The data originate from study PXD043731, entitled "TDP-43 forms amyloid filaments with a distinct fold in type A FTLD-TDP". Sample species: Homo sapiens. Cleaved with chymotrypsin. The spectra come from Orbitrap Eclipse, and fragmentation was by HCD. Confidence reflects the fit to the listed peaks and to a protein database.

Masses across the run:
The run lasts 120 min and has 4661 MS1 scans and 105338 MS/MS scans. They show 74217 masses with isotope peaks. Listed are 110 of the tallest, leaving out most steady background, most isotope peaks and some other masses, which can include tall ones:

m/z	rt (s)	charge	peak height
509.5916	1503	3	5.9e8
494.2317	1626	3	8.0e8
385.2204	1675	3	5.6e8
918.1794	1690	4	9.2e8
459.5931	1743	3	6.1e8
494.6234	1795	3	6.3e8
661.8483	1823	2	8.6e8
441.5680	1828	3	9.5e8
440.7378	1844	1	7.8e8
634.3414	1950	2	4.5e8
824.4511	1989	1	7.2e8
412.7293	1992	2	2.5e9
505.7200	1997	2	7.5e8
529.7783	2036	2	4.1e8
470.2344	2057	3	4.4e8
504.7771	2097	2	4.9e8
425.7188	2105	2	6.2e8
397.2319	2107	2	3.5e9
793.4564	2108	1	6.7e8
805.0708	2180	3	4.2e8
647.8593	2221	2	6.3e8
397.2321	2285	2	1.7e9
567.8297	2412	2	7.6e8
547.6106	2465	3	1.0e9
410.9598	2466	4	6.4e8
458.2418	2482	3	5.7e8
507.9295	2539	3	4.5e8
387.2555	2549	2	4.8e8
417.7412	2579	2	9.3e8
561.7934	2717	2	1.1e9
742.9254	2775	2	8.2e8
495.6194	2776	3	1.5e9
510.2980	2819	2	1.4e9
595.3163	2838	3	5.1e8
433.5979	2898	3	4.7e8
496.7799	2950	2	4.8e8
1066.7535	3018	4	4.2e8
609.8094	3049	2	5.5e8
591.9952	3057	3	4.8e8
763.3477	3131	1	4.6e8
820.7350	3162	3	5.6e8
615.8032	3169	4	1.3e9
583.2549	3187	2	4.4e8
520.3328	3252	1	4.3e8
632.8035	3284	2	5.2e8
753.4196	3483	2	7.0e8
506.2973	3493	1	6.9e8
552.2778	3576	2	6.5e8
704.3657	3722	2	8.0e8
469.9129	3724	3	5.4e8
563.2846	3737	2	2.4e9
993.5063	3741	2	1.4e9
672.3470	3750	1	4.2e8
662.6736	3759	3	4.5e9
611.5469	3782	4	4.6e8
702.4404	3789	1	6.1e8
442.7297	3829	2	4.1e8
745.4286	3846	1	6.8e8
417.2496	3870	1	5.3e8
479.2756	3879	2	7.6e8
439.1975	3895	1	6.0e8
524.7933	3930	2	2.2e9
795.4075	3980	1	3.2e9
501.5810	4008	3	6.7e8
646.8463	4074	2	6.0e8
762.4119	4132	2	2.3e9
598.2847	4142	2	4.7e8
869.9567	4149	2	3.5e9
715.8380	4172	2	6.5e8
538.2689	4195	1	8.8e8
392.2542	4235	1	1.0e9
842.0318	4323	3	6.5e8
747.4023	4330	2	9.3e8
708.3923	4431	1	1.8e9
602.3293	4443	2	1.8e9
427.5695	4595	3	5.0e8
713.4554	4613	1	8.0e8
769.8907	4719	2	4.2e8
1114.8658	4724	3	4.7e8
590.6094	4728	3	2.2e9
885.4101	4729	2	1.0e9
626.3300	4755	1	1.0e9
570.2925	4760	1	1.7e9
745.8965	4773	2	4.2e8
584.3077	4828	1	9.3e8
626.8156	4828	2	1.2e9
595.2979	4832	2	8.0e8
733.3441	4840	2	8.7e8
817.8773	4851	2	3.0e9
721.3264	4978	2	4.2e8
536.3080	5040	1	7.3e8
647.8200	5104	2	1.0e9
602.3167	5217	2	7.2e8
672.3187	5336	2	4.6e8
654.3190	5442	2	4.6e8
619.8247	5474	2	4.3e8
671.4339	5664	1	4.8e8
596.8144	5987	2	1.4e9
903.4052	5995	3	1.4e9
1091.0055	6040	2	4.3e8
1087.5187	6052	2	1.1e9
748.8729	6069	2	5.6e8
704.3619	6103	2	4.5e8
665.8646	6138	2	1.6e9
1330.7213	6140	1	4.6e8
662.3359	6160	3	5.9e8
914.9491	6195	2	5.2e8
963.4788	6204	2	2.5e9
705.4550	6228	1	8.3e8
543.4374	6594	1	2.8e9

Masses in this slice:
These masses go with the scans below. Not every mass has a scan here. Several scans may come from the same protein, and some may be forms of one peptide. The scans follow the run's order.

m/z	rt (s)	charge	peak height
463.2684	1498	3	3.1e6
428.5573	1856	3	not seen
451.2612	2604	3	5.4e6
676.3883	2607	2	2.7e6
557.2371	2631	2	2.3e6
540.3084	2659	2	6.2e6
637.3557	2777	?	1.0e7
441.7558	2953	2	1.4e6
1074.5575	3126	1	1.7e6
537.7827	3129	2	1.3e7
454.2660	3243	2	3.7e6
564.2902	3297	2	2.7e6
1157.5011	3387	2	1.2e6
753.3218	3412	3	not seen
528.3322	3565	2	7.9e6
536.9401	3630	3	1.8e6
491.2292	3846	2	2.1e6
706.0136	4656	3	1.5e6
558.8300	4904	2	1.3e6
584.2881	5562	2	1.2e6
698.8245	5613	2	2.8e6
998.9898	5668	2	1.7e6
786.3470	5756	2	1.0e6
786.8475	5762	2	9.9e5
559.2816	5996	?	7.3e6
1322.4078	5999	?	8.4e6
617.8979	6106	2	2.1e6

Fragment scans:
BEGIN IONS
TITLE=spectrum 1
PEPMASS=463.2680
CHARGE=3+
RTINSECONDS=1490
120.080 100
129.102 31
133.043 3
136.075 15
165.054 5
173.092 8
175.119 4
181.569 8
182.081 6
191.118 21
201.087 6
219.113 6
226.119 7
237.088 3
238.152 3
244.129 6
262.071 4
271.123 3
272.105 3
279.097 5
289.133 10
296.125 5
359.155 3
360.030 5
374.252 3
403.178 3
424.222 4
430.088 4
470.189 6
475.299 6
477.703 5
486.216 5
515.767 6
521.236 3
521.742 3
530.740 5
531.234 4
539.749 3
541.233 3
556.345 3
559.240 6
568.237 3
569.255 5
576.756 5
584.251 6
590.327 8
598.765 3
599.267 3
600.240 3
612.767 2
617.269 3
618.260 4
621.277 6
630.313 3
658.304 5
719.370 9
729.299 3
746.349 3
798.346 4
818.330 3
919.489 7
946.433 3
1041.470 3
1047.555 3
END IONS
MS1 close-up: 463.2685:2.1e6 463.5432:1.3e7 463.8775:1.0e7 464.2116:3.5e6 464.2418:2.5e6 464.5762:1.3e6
Matched peaks:
- 719.370: y6
- 590.327: y5
- 919.489: y8
- 475.299: y4
- 515.767: y9-NH3 2+
- 175.119: y1
- 556.345: b5
- 1047.555: y9
- 374.252: y3
- 238.152: y4 2+
Call: KVIQSLEDTAKR (fairly high)
Source protein: TBC1 domain family member 9B (TBC1D9B, Q66K14)

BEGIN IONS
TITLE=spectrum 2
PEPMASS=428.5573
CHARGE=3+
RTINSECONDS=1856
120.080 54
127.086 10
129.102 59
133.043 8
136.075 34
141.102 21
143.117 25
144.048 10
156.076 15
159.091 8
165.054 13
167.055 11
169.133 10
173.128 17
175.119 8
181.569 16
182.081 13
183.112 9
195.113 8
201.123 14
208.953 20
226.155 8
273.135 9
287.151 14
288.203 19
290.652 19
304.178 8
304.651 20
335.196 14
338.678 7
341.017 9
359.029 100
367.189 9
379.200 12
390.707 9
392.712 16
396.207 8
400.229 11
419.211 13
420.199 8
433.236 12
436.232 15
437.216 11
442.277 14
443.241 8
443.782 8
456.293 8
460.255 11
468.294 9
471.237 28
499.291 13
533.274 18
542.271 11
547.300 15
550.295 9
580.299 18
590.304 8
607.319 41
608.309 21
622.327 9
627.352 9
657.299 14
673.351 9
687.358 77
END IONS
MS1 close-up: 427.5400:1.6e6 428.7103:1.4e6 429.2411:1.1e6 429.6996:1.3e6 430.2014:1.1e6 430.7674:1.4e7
Matched peaks:
- 120.080: imm F
- 607.319: y5
- 533.274: y4-NH3
- 547.300: b4
- 287.151: b2-NH3
- 419.211: b3
- 379.200: y9 3+
- 437.216: y3
- 550.295: y4
- 367.189: b6 2+
- 304.178: b2
- 590.304: y5-NH3
- 338.678: b5 2+
Call: FRDKEGLRDF picked at isotope +1 (high)
Source protein: Glutamate receptor ionotropic, NMDA 2B (GRIN2B, Q13224)

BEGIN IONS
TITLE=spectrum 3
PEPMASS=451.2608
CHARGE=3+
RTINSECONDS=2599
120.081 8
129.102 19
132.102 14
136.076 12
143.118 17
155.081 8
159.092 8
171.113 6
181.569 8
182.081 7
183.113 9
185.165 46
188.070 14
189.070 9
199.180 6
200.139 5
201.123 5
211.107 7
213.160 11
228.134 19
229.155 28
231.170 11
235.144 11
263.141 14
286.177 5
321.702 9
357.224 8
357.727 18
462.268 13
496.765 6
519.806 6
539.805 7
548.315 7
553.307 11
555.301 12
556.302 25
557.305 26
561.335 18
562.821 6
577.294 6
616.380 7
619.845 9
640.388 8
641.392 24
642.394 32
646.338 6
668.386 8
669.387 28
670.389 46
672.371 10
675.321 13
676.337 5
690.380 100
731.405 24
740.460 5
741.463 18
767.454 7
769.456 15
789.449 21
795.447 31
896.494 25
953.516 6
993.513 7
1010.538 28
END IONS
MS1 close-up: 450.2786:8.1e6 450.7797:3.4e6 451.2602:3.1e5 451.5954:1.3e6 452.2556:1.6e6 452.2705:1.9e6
Matched peaks:
- 229.155: y2
- 896.494: b8
- 228.134: b2
- 132.102: y1
- 553.307: b11-H2O 2+
- 619.845: y12 2+
- 211.107: b2-NH3
- 562.821: y11 2+
- 953.516: b9
- 286.177: y3
- 200.139: a2
Call: INTPRKEGGLGPL (fairly high)
Source protein: Peroxiredoxin-2 (PRDX2, P32119)

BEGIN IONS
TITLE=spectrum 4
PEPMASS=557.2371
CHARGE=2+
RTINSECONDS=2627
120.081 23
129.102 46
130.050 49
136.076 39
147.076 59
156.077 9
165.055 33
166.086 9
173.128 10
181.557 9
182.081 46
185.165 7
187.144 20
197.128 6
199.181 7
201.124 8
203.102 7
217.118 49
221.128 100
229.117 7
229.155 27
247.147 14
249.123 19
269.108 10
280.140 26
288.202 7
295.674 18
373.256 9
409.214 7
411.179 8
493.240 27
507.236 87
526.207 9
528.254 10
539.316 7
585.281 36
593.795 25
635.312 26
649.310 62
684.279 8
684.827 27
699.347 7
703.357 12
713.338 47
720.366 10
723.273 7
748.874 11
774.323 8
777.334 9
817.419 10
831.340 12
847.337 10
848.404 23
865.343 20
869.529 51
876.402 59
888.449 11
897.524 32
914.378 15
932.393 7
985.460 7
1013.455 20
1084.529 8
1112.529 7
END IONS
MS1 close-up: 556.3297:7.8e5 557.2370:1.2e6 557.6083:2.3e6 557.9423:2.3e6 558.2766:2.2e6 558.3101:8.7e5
Matched peaks:
- 221.128: a2
- 182.081: y1
- 136.076: imm Y
- 280.140: AAH internal
- 120.081: imm F
- 865.343: y8
- 249.123: b2
- 914.378: b9-H2O
- 831.340: b8
- 847.337: y8-H2O
- 528.254: b5
- 411.179: AAHM internal
- 774.323: b7
- 723.273: y6
- 932.393: b9
Call: TFAAHMDGTY (high)
Source protein: Transmembrane emp24 domain-containing protein 2 (TMED2, Q15363)

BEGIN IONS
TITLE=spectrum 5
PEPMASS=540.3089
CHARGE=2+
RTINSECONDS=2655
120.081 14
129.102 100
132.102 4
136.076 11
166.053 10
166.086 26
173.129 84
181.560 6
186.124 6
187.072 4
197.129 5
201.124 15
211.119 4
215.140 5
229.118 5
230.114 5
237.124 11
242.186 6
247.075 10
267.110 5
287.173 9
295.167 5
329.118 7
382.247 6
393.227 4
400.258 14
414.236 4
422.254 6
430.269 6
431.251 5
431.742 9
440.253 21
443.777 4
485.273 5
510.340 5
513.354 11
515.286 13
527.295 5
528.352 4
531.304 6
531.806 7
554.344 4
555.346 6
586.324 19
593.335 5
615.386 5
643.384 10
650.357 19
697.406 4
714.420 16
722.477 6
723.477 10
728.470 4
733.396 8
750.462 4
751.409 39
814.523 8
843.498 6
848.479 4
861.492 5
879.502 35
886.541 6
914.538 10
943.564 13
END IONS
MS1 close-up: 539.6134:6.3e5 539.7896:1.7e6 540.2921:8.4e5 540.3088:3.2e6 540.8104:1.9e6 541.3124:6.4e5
Matched peaks:
- 173.129: a2
- 751.409: y7
- 879.502: y8
- 166.086: y1
- 440.253: y8 2+
- 650.357: y6
- 201.124: b2
- 400.258: LKTG internal
- 120.081: imm F
- 237.124: y2
- 914.538: b9
- 287.173: KTG internal
- 431.742: y8-NH3 2+
- 733.396: y7-H2O
- 531.806: precursor-NH3 2+
- 186.124: GK internal
- 422.254: b8 2+
- 886.541: a9
- 242.186: LK internal
- 843.498: b8
- 531.304: precursor-H2O 2+
- 430.269: b4
- 861.492: y8-H2O
- 615.386: b6
- 431.251: y8-H2O 2+
- 593.335: y5
- 229.118: LD internal
- 728.470: b7
- 187.072: DA internal
- 414.236: GKLD internal
Call: SLKTGKLDAF (high)
Source protein: Glutamate receptor ionotropic, NMDA 2B (GRIN2B, Q13224) (or a close relative)

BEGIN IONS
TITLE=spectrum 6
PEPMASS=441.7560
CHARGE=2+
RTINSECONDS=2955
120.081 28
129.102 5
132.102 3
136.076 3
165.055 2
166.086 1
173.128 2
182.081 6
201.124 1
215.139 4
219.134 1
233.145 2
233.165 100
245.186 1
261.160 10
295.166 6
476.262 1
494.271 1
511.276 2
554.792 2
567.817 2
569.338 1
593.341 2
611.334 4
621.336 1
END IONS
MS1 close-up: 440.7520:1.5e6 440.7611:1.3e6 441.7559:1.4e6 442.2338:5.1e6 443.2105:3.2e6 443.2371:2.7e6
Matched peaks:
- 132.102: y1
- 593.341: b6
- 476.262: b5-H2O
- 219.134: y2
- 201.124: y2-H2O
- 494.271: b5
Call: HAIATVASL (fairly high)
Source protein: TBC1 domain family member 9B (TBC1D9B, Q66K14)

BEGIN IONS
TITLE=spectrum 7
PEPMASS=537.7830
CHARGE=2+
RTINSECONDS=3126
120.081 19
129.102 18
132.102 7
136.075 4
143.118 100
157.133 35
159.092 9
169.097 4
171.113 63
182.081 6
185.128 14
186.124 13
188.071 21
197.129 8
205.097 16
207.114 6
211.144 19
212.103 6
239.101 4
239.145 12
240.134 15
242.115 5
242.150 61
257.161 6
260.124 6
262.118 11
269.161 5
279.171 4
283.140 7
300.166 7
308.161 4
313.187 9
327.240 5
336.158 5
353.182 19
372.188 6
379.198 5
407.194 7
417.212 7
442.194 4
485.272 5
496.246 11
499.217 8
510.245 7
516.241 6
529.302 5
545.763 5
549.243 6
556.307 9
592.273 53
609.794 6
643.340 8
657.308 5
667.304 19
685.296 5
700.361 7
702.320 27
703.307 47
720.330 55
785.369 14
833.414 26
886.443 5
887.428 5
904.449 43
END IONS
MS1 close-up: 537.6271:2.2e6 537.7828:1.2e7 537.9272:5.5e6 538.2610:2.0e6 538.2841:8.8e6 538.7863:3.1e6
Matched peaks:
- 143.118: a2
- 171.113: b2
- 242.150: b3
- 720.330: y6
- 592.273: y5
- 703.307: y6-NH3
- 904.449: y8
- 157.133: IA-CO internal
- 702.320: y6-H2O
- 833.414: y7
- 205.097: y1
- 185.128: IA internal
- 262.118: y2
- 159.092: imm W
- 313.187: AIQ internal
- 417.212: y7 2+
- 257.161: QK internal
- 372.188: QKD internal
- 485.272: IQKD internal
- 886.443: y8-H2O
- 887.428: y8-NH3
Call: GIAIQKDSGW (high)
Source protein: Glutamate receptor ionotropic, NMDA 2B (GRIN2B, Q13224)

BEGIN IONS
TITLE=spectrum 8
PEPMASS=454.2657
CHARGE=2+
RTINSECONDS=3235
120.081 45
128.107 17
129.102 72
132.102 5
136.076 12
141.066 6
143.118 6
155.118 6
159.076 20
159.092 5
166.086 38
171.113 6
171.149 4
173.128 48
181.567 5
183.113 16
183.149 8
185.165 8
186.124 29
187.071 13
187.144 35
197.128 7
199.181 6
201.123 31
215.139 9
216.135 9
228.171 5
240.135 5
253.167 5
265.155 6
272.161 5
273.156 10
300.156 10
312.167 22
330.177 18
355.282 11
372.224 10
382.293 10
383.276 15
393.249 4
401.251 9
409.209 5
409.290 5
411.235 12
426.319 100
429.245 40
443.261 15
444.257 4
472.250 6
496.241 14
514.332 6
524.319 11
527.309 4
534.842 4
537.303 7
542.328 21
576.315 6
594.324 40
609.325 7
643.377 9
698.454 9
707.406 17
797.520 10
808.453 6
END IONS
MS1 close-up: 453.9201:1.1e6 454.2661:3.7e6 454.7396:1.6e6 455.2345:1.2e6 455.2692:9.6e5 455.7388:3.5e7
Matched peaks:
- 173.128: a2
- 120.081: imm F
- 594.324: y6
- 166.086: y1
- 201.123: b2
- 330.177: GSGK internal
- 707.406: y7
- 183.113: b2-H2O
- 273.156: SGK internal
- 372.224: SGKV internal
- 643.377: b7
- 537.303: y5
- 808.453: y8
- 265.155: y2
- 576.315: y6-H2O
- 272.161: TIG internal
- 393.249: y3
Call: VTIGSGKVF (high)
Source protein: Glutamate receptor ionotropic, NMDA 2B (GRIN2B, Q13224) (or a close relative)

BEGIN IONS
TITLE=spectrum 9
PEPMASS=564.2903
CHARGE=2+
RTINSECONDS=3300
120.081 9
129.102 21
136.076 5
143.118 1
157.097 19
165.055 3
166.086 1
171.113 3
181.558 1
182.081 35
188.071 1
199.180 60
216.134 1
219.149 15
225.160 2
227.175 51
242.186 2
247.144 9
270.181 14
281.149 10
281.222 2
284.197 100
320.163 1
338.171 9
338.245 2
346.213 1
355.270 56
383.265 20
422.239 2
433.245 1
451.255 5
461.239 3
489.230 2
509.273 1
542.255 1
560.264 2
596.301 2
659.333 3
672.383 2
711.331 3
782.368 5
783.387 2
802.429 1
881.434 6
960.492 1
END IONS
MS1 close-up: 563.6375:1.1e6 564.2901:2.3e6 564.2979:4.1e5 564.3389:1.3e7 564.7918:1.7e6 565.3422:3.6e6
Matched peaks:
- 219.149: a2
- 120.081: imm F
- 247.144: b2
- 881.434: y9
- 782.368: y8
- 711.331: y7
- 596.301: y6
- 422.239: y4
- 166.086: y1
- 509.273: y5
- 346.213: b3
Call: FVVADSSKAGF (fairly high)
Source protein: Leucine-rich glioma-inactivated protein 1 (LGI1, O95970)

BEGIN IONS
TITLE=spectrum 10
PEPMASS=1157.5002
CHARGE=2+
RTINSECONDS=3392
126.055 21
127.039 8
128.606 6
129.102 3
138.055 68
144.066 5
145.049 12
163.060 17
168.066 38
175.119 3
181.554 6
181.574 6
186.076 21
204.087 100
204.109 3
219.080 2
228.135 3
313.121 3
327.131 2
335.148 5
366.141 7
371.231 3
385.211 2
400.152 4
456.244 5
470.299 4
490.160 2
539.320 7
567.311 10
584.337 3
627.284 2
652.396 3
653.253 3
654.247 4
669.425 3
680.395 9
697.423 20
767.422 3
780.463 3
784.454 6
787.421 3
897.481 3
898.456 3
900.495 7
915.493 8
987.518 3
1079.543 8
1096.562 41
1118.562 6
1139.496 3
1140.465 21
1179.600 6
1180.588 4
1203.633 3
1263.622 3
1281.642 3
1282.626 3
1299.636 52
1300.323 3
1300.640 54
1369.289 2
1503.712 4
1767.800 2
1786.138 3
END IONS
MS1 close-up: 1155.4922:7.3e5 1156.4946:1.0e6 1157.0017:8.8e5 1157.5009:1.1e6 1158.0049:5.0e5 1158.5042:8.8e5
Matched peaks:
- 204.087: ox HexNAc
- 138.055: ox HexNAc fragment
- 1300.640: Y1 M+1
- 1299.636: Y1
- 1096.562: Y0
- 168.066: ox HexNAc-2H2O
- 186.076: ox HexNAc-H2O
- 697.423: b6
- 567.311: b5-NH3
- 680.395: b6-NH3
- 915.493: b8
- 366.141: ox HexHexNAc
- 784.454: b7
- 144.066: ox HexNAc fragment
- 456.244: EVNI internal
- 470.299: b4
- 400.152: y3
- 371.231: b3
- 584.337: b5
- 897.481: b8-H2O
- 313.121: y2
- 767.422: b7-NH3
- 228.135: NI internal
- 669.425: a6
- 898.456: b8-NH3
- 219.080: SM internal
- 627.284: y5
Call: LKEVN(HexNAc2Hex5)ISMY picked at isotope +1 (fairly high)
Source protein: Lysosome-associated membrane glycoprotein 2 (LAMP2, P13473)

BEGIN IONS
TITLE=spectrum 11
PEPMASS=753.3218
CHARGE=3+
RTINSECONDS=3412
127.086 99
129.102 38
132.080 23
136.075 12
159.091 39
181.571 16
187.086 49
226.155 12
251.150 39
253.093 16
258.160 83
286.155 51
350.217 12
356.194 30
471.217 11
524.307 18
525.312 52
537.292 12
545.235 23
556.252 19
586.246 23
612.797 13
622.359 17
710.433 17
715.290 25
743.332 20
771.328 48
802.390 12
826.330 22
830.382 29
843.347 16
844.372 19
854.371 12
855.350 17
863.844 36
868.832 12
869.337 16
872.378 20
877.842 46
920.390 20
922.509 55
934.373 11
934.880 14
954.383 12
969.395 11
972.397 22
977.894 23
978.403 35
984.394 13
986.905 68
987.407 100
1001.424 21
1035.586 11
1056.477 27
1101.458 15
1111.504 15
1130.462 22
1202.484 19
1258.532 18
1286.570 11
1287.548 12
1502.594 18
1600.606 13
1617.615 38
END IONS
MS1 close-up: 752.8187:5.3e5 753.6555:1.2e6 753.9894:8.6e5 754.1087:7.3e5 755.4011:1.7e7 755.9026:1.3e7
Matched peaks:
- 987.407: y16 2+ M+1
- 258.160: a2
- 986.905: y16 2+
- 286.155: b2
- 771.328: PRMC(cam)PE internal
- 159.091: imm W
- 978.403: y16-NH3 2+
- 356.194: y3
- 830.382: b6
- 1056.477: b8
- 715.290: y6
- 545.235: PRMC(cam) internal
- 586.246: y5
- 977.894: y16-H2O 2+
- 826.330: y7-NH3
- 972.397: y8
- 1202.484: y10
- 843.347: y7
- 802.390: a6
- 954.383: y8-H2O
- 1286.570: b10
- 471.217: y4
Call: VWPRMC(cam)PETEEQEDDHLS (high)
Source protein: Glutamate receptor ionotropic, NMDA 2B (GRIN2B, Q13224)

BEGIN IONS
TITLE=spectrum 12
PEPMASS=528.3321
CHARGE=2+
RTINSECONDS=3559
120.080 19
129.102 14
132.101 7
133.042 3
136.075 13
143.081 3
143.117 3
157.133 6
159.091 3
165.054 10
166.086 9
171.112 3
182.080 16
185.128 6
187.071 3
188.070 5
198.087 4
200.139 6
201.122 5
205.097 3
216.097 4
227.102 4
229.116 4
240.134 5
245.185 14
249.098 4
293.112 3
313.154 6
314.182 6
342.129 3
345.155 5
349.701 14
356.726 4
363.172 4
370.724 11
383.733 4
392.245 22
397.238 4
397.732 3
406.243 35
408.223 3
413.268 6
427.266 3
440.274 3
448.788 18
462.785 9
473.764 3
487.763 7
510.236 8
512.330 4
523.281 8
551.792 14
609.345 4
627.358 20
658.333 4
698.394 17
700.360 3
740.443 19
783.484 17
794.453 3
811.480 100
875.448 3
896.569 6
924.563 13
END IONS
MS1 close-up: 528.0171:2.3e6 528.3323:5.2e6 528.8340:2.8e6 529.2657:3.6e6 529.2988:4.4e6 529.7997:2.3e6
Matched peaks:
- 811.480: b7
- 406.243: b7 2+
- 627.358: b5
- 740.443: b6
- 783.484: a7
- 245.185: y2
- 924.563: b8
- 370.724: b6 2+
- 462.785: b8 2+
- 132.101: y1
- 157.133: LA-CO internal
- 896.569: a8
- 314.182: b5 2+
- 185.128: LA internal
- 609.345: b5-H2O
- 512.330: b4
- 397.238: b7-H2O 2+
- 794.453: b7-NH3
- 397.732: b7-NH3 2+
Call: KRQVDLAIL (high)
Source protein: Glutamate receptor ionotropic, NMDA 2B (GRIN2B, Q13224)

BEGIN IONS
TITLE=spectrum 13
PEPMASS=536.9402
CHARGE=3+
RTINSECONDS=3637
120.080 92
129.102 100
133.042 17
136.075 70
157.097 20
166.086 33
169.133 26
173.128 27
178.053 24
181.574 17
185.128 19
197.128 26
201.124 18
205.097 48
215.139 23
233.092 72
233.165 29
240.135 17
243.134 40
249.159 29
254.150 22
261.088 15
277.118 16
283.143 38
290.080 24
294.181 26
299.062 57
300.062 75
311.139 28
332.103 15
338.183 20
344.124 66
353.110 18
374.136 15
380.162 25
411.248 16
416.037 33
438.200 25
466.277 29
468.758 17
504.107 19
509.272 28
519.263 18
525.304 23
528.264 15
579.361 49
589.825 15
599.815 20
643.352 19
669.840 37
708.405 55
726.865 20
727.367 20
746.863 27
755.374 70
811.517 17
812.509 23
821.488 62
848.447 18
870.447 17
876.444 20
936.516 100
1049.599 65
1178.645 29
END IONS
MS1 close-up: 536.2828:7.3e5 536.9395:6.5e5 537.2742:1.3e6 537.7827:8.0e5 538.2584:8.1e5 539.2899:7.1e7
Matched peaks:
- 129.102: a2
- 936.516: y7
- 136.075: imm Y
- 755.374: y12 2+
- 1049.599: y8
- 821.488: y6
- 708.405: y5
- 579.361: y4
- 669.840: y10 2+
- 1178.645: y9
- 466.277: y3
- 746.863: y12-NH3 2+
- 525.304: y8 2+
- 338.183: y2
- 727.367: y11 2+ M+1
- 726.865: y11 2+
- 157.097: b2
- 133.042: imm C(cam)
- 468.758: y7 2+
- 411.248: y6 2+
- 332.103: GNC(cam) internal
- 589.825: y9 2+
Call: VGNC(cam)EIDLEIKRY (high)
Source protein: Extended synaptotagmin-2 (ESYT2, A0FGR8)

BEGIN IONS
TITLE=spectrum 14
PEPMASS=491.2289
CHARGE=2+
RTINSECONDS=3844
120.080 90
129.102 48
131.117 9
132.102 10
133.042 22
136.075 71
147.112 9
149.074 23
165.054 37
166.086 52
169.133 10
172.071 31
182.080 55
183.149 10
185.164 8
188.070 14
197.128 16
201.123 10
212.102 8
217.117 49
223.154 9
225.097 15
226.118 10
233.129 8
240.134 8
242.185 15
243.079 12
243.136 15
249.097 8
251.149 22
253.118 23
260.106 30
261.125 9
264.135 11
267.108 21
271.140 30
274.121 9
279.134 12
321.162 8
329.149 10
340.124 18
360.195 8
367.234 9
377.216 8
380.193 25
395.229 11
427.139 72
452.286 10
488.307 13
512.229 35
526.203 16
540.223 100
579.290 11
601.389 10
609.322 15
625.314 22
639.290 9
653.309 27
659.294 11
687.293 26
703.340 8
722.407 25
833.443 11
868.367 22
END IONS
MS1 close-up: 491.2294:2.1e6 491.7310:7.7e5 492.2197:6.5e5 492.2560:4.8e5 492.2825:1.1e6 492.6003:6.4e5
Matched peaks:
- 540.223: b4
- 120.080: imm F
- 427.139: C(cam)EH internal
- 136.075: imm Y
- 182.080: y1
- 512.229: a4
- 653.309: b5
- 380.193: EHL internal
- 868.367: y6
- 133.042: imm C(cam)
- 625.314: a5
- 579.290: y4
- 329.149: y2
- 274.121: b2
Call: IC(cam)EHLFY (high)
Source protein: Glutamate receptor ionotropic, NMDA 2B (GRIN2B, Q13224)

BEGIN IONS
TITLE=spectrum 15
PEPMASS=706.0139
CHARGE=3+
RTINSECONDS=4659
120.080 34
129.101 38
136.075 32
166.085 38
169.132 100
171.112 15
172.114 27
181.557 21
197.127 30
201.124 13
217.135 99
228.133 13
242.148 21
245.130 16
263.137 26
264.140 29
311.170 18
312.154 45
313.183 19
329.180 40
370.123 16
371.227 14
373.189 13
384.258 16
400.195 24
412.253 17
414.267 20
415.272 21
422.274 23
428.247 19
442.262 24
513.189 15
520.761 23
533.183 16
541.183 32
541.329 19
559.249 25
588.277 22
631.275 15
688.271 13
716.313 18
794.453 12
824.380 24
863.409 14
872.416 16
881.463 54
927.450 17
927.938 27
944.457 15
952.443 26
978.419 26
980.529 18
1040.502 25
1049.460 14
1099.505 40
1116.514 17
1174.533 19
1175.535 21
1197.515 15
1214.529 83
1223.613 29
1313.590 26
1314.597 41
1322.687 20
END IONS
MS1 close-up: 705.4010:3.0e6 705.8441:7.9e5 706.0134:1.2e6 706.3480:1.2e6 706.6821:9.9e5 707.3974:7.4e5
Matched peaks:
- 217.135: a2
- 881.463: y8
- 166.085: y1
- 120.080: imm F
- 136.075: imm Y
- 1223.613: y11
- 927.938: y16-NH3 2+
- 422.274: y3
- 1322.687: y12
- 980.529: y9
- 927.450: y16-H2O 2+
- 245.130: b2
- 872.416: y15 2+
- 631.275: b5
- 863.409: y15-H2O 2+
- 373.189: b3
- 794.453: y7
Call: MIQEEYVDQVSGLSDKKF (high)
Source protein: Glutamate receptor ionotropic, NMDA 2B (GRIN2B, Q13224)

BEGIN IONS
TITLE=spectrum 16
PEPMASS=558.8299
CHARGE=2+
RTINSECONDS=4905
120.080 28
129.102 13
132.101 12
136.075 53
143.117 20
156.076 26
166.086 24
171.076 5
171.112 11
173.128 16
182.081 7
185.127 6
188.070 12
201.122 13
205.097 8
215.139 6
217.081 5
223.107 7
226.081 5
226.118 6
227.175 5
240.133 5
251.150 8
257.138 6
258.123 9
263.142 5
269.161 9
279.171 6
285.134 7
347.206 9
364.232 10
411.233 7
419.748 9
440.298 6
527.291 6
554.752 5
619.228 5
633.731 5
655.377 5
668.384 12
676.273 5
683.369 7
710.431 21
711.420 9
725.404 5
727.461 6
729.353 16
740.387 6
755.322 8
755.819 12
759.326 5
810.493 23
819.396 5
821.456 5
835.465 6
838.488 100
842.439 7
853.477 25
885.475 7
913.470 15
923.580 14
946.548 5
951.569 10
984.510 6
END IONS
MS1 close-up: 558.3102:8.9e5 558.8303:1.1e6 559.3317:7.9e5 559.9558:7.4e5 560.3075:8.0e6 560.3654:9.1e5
Matched peaks:
- 838.488: b8
- 120.080: imm F
- 166.086: y1
- 810.493: a8
- 710.431: b7
- 143.117: a2
- 923.580: a9
- 171.112: b2
- 951.569: b9
- 347.206: b7-NH3 2+
- 419.748: b8 2+
- 411.233: b8-NH3 2+
- 279.171: y2
- 440.298: b4
- 821.456: b8-NH3
- 946.548: y8
Call: GIIRVGNQIF (high)
Source protein: Extended synaptotagmin-2 (ESYT2, A0FGR8)

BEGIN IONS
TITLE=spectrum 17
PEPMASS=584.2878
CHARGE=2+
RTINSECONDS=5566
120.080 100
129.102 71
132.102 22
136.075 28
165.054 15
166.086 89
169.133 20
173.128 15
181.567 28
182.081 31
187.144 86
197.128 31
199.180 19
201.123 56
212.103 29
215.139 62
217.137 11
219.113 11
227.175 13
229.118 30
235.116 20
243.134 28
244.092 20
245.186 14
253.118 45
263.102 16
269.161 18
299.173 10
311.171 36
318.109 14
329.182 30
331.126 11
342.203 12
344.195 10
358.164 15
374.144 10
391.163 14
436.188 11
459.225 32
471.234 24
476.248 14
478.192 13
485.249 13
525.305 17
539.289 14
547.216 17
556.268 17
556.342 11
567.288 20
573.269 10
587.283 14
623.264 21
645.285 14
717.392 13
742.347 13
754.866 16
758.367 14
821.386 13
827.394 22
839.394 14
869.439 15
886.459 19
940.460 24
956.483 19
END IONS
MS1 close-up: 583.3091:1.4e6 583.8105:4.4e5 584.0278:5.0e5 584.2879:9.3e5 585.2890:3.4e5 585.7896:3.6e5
Matched peaks:
- 120.080: imm F
- 166.086: y1
- 187.144: a2
- 215.139: b2
- 253.118: y2
- 311.171: b3-H2O
- 459.225: PVFD internal
- 197.128: b2-H2O
- 329.182: b3
- 525.305: b5
- 391.163: FDQ internal
- 587.283: PVFDQ internal
- 839.394: y7
- 821.386: y7-H2O
- 742.347: y6
- 478.192: y4-H2O
- 331.126: DQS internal
- 344.195: PVF internal
Call: TLNPVFDQSF (high)
Source protein: Extended synaptotagmin-2 (ESYT2, A0FGR8)

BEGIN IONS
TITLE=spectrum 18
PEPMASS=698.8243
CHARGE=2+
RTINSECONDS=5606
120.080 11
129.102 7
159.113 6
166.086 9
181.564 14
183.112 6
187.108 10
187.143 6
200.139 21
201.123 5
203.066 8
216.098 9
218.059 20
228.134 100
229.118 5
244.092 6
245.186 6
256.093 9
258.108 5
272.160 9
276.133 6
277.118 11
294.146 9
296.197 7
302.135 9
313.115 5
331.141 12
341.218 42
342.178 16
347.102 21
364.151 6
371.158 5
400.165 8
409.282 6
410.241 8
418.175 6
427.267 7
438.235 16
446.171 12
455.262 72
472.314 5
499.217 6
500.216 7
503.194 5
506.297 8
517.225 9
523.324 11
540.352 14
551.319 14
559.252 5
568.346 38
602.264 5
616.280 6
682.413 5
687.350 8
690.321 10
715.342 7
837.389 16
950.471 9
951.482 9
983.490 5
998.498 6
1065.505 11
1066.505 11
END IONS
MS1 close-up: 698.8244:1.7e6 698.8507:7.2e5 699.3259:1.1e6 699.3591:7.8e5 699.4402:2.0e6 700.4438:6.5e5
Matched peaks:
- 347.102: b3
- 218.059: b2
- 446.171: b4
- 120.080: imm F
- 277.118: y2-NH3
- 690.321: precursor-NH3 2+
- 951.482: y9
- 166.086: y1
- 294.146: y2
- 687.350: a7
- 715.342: b7
- 276.133: y2-H2O
- 616.280: b6
- 418.175: a4
- 364.151: y3-NH3
- 559.252: b5
Call: GC(cam)EVLGVSVDSQF (high)
Source protein: Peroxiredoxin-2 (PRDX2, P32119)

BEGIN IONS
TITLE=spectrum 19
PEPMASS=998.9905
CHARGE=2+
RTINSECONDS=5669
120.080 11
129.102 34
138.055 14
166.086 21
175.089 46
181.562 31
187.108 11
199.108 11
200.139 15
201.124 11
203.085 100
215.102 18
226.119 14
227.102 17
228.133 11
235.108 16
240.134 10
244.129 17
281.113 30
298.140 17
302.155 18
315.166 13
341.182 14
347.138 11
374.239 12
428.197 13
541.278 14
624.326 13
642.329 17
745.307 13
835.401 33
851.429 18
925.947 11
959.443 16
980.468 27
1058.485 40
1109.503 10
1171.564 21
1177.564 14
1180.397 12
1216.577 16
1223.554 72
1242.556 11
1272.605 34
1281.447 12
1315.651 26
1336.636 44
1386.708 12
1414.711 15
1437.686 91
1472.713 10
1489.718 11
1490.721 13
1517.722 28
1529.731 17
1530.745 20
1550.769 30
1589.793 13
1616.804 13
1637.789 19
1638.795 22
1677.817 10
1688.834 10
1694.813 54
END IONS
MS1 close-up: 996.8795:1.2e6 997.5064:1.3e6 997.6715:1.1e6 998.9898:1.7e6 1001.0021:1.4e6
Matched peaks:
- 203.085: b2
- 1437.686: y12
- 1223.554: y10
- 1694.813: y15
- 175.089: a2
- 1336.636: y11
- 1550.769: y13
- 281.113: y2
- 1517.722: b14
- 980.468: y8
- 1638.795: y14 M+1
- 166.086: y1
- 1637.789: y14
- 302.155: b3
- 215.102: VD internal
- 851.429: y7
- 642.329: b7-H2O
- 244.129: VGS internal
- 200.139: IN-CO internal
- 226.119: VGS-H2O internal
- 541.278: b6-H2O
- 428.197: b5-H2O
- 315.166: AVGS internal
- 1616.804: b15
- 120.080: imm F
- 187.108: VD-CO internal
- 201.124: SL internal
- 228.133: IN internal
- 1109.503: y9
Call: MAVGSLTINEERSEVVDF picked at isotope +1 (high)
Source protein: Glutamate receptor ionotropic, NMDA 2B (GRIN2B, Q13224) (or a close relative)

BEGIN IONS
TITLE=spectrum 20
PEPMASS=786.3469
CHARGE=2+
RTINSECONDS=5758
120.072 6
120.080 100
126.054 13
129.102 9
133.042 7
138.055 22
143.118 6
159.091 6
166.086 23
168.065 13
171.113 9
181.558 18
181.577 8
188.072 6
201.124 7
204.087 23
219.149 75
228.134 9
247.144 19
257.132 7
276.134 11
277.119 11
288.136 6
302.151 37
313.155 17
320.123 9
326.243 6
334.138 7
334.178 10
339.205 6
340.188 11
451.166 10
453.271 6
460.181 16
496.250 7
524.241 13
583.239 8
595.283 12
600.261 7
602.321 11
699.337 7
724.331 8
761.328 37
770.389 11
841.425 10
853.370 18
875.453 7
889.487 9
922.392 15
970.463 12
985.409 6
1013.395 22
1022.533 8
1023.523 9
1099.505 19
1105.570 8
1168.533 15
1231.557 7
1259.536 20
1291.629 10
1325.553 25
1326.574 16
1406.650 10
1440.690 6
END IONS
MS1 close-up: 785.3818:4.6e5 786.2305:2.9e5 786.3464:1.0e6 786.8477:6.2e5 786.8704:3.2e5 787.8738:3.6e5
Matched peaks:
- 120.080: imm F
- 219.149: a2
- 1325.553: y11
- 166.086: y1
- 1259.536: b11
- 1099.505: b10
- 247.144: b2
- 313.155: y2
- 970.463: b9
- 770.389: b7
- 334.178: b3
- 841.425: b8
- 133.042: imm C(cam)
Call: FVSIDAHAEEC(cam)FF (high)
Source protein: Transmembrane emp24 domain-containing protein 2 (TMED2, Q15363)

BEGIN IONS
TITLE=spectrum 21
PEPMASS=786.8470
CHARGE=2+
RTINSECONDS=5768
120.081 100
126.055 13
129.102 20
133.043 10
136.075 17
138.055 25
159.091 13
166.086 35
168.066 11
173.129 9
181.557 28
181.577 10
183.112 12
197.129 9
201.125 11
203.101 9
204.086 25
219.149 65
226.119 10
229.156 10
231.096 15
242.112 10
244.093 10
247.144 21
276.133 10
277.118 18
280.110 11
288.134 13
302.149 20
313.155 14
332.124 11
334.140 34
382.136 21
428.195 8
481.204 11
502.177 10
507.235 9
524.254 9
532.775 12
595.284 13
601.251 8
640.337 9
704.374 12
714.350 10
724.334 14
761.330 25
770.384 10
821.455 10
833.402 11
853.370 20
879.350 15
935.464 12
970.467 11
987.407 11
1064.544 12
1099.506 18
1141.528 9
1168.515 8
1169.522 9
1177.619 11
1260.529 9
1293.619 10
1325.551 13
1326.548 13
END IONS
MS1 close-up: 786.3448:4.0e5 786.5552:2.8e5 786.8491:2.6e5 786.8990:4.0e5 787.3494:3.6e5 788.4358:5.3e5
Matched peaks:
- 120.081: imm F
- 219.149: a2
- 166.086: y1
- 247.144: b2
- 1099.506: b10
- 313.155: y2
- 1326.548: y11 M+1
- 1325.551: y11
- 970.467: b9
- 770.384: b7
- 133.043: imm C(cam)
Call: FVSIDAHAEEC(cam)FF picked at isotope +1 (high)
Source protein: Transmembrane emp24 domain-containing protein 2 (TMED2, Q15363)

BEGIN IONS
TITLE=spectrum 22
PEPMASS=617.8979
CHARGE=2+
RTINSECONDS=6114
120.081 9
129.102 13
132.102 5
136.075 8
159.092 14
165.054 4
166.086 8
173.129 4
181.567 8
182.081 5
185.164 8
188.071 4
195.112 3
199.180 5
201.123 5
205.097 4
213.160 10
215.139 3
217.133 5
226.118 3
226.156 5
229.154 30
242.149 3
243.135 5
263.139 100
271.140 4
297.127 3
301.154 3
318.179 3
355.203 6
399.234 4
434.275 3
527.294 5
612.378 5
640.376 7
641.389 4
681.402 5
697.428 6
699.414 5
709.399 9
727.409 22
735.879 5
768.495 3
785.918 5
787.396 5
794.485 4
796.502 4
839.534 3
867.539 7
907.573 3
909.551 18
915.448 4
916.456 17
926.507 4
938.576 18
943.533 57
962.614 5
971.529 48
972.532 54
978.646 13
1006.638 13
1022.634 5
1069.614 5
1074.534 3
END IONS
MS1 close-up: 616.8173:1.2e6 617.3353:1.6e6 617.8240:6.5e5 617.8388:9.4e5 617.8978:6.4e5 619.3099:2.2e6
Matched peaks:
- 229.154: y2
- 909.551: y8
- 978.646: a9
- 1006.638: b9
- 213.160: b2
- 185.164: a2
- 132.102: y1
- 1022.634: y9
- 794.485: y7-H2O
- 907.573: b8
Call: LVLPNRITVPL (low)
Source protein: Extended synaptotagmin-2 (ESYT2, A0FGR8), if the peptide is right

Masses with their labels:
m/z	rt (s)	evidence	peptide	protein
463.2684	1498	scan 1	KVIQSLEDTAKR	TBC1D9B
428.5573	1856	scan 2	FRDKEGLRDF picked at isotope +1	GRIN2B
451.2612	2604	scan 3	INTPRKEGGLGPL	PRDX2
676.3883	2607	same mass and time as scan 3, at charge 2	INTPRKEGGLGPL	PRDX2
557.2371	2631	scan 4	TFAAHMDGTY	TMED2
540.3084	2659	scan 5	SLKTGKLDAF	GRIN2B (or a close relative)
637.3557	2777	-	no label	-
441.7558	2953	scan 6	HAIATVASL	TBC1D9B
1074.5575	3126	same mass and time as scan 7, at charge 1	GIAIQKDSGW	GRIN2B
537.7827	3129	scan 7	GIAIQKDSGW	GRIN2B
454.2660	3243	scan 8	VTIGSGKVF	GRIN2B (or a close relative)
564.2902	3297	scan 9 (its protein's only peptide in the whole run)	FVVADSSKAGF	LGI1 (rests on one peptide)
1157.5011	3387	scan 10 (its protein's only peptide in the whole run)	LKEVN(HexNAc2Hex5)ISMY picked at isotope +1	LAMP2 (rests on one peptide)
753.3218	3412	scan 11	VWPRMC(cam)PETEEQEDDHLS	GRIN2B
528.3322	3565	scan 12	KRQVDLAIL	GRIN2B
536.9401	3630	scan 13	VGNC(cam)EIDLEIKRY	ESYT2
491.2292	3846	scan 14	IC(cam)EHLFY	GRIN2B
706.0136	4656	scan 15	MIQEEYVDQVSGLSDKKF	GRIN2B
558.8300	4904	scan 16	GIIRVGNQIF	ESYT2
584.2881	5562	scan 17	TLNPVFDQSF	ESYT2
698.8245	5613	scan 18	GC(cam)EVLGVSVDSQF	PRDX2
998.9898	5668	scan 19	MAVGSLTINEERSEVVDF picked at isotope +1	GRIN2B (or a close relative)
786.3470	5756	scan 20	FVSIDAHAEEC(cam)FF	TMED2
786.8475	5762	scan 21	FVSIDAHAEEC(cam)FF picked at isotope +1	TMED2
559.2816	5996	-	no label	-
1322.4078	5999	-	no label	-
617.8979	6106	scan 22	LVLPNRITVPL (only a guess)	ESYT2, if the peptide is right

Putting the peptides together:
- Scans 1 and 6: 2 peptides of TBC1 domain family member 9B (TBC1D9B, Q66K14). These scans cover residues 792-803 and 1049-1057 of its 1250 residues.
- Scans 2, 5, 7, 8, 11, 12, 14, 15 and 19: 9 peptides of Glutamate receptor ionotropic, NMDA 2B (GRIN2B, Q13224). These scans cover residues 390-407, 508-525, 654-671, 720-729, 749-757, 763-781, 837-843 and 1123-1132 of its 1484 residues. 3 of the peptides could also come from a close relative.
- Scans 3 and 18: 2 peptides of Peroxiredoxin-2 (PRDX2, P32119). These scans cover residues 69-81 and 87-99 of its 198 residues.
- Scans 4, 20 and 21: 2 peptides of Transmembrane emp24 domain-containing protein 2 (TMED2, Q15363). These scans cover residues 22-34 and 81-90 of its 201 residues.
- Scans 13, 16 and 17: 3 peptides of Extended synaptotagmin-2 (ESYT2, A0FGR8). These scans cover residues 273-285, 416-425 and 847-856 of its 921 residues. Scan 22 may belong here too.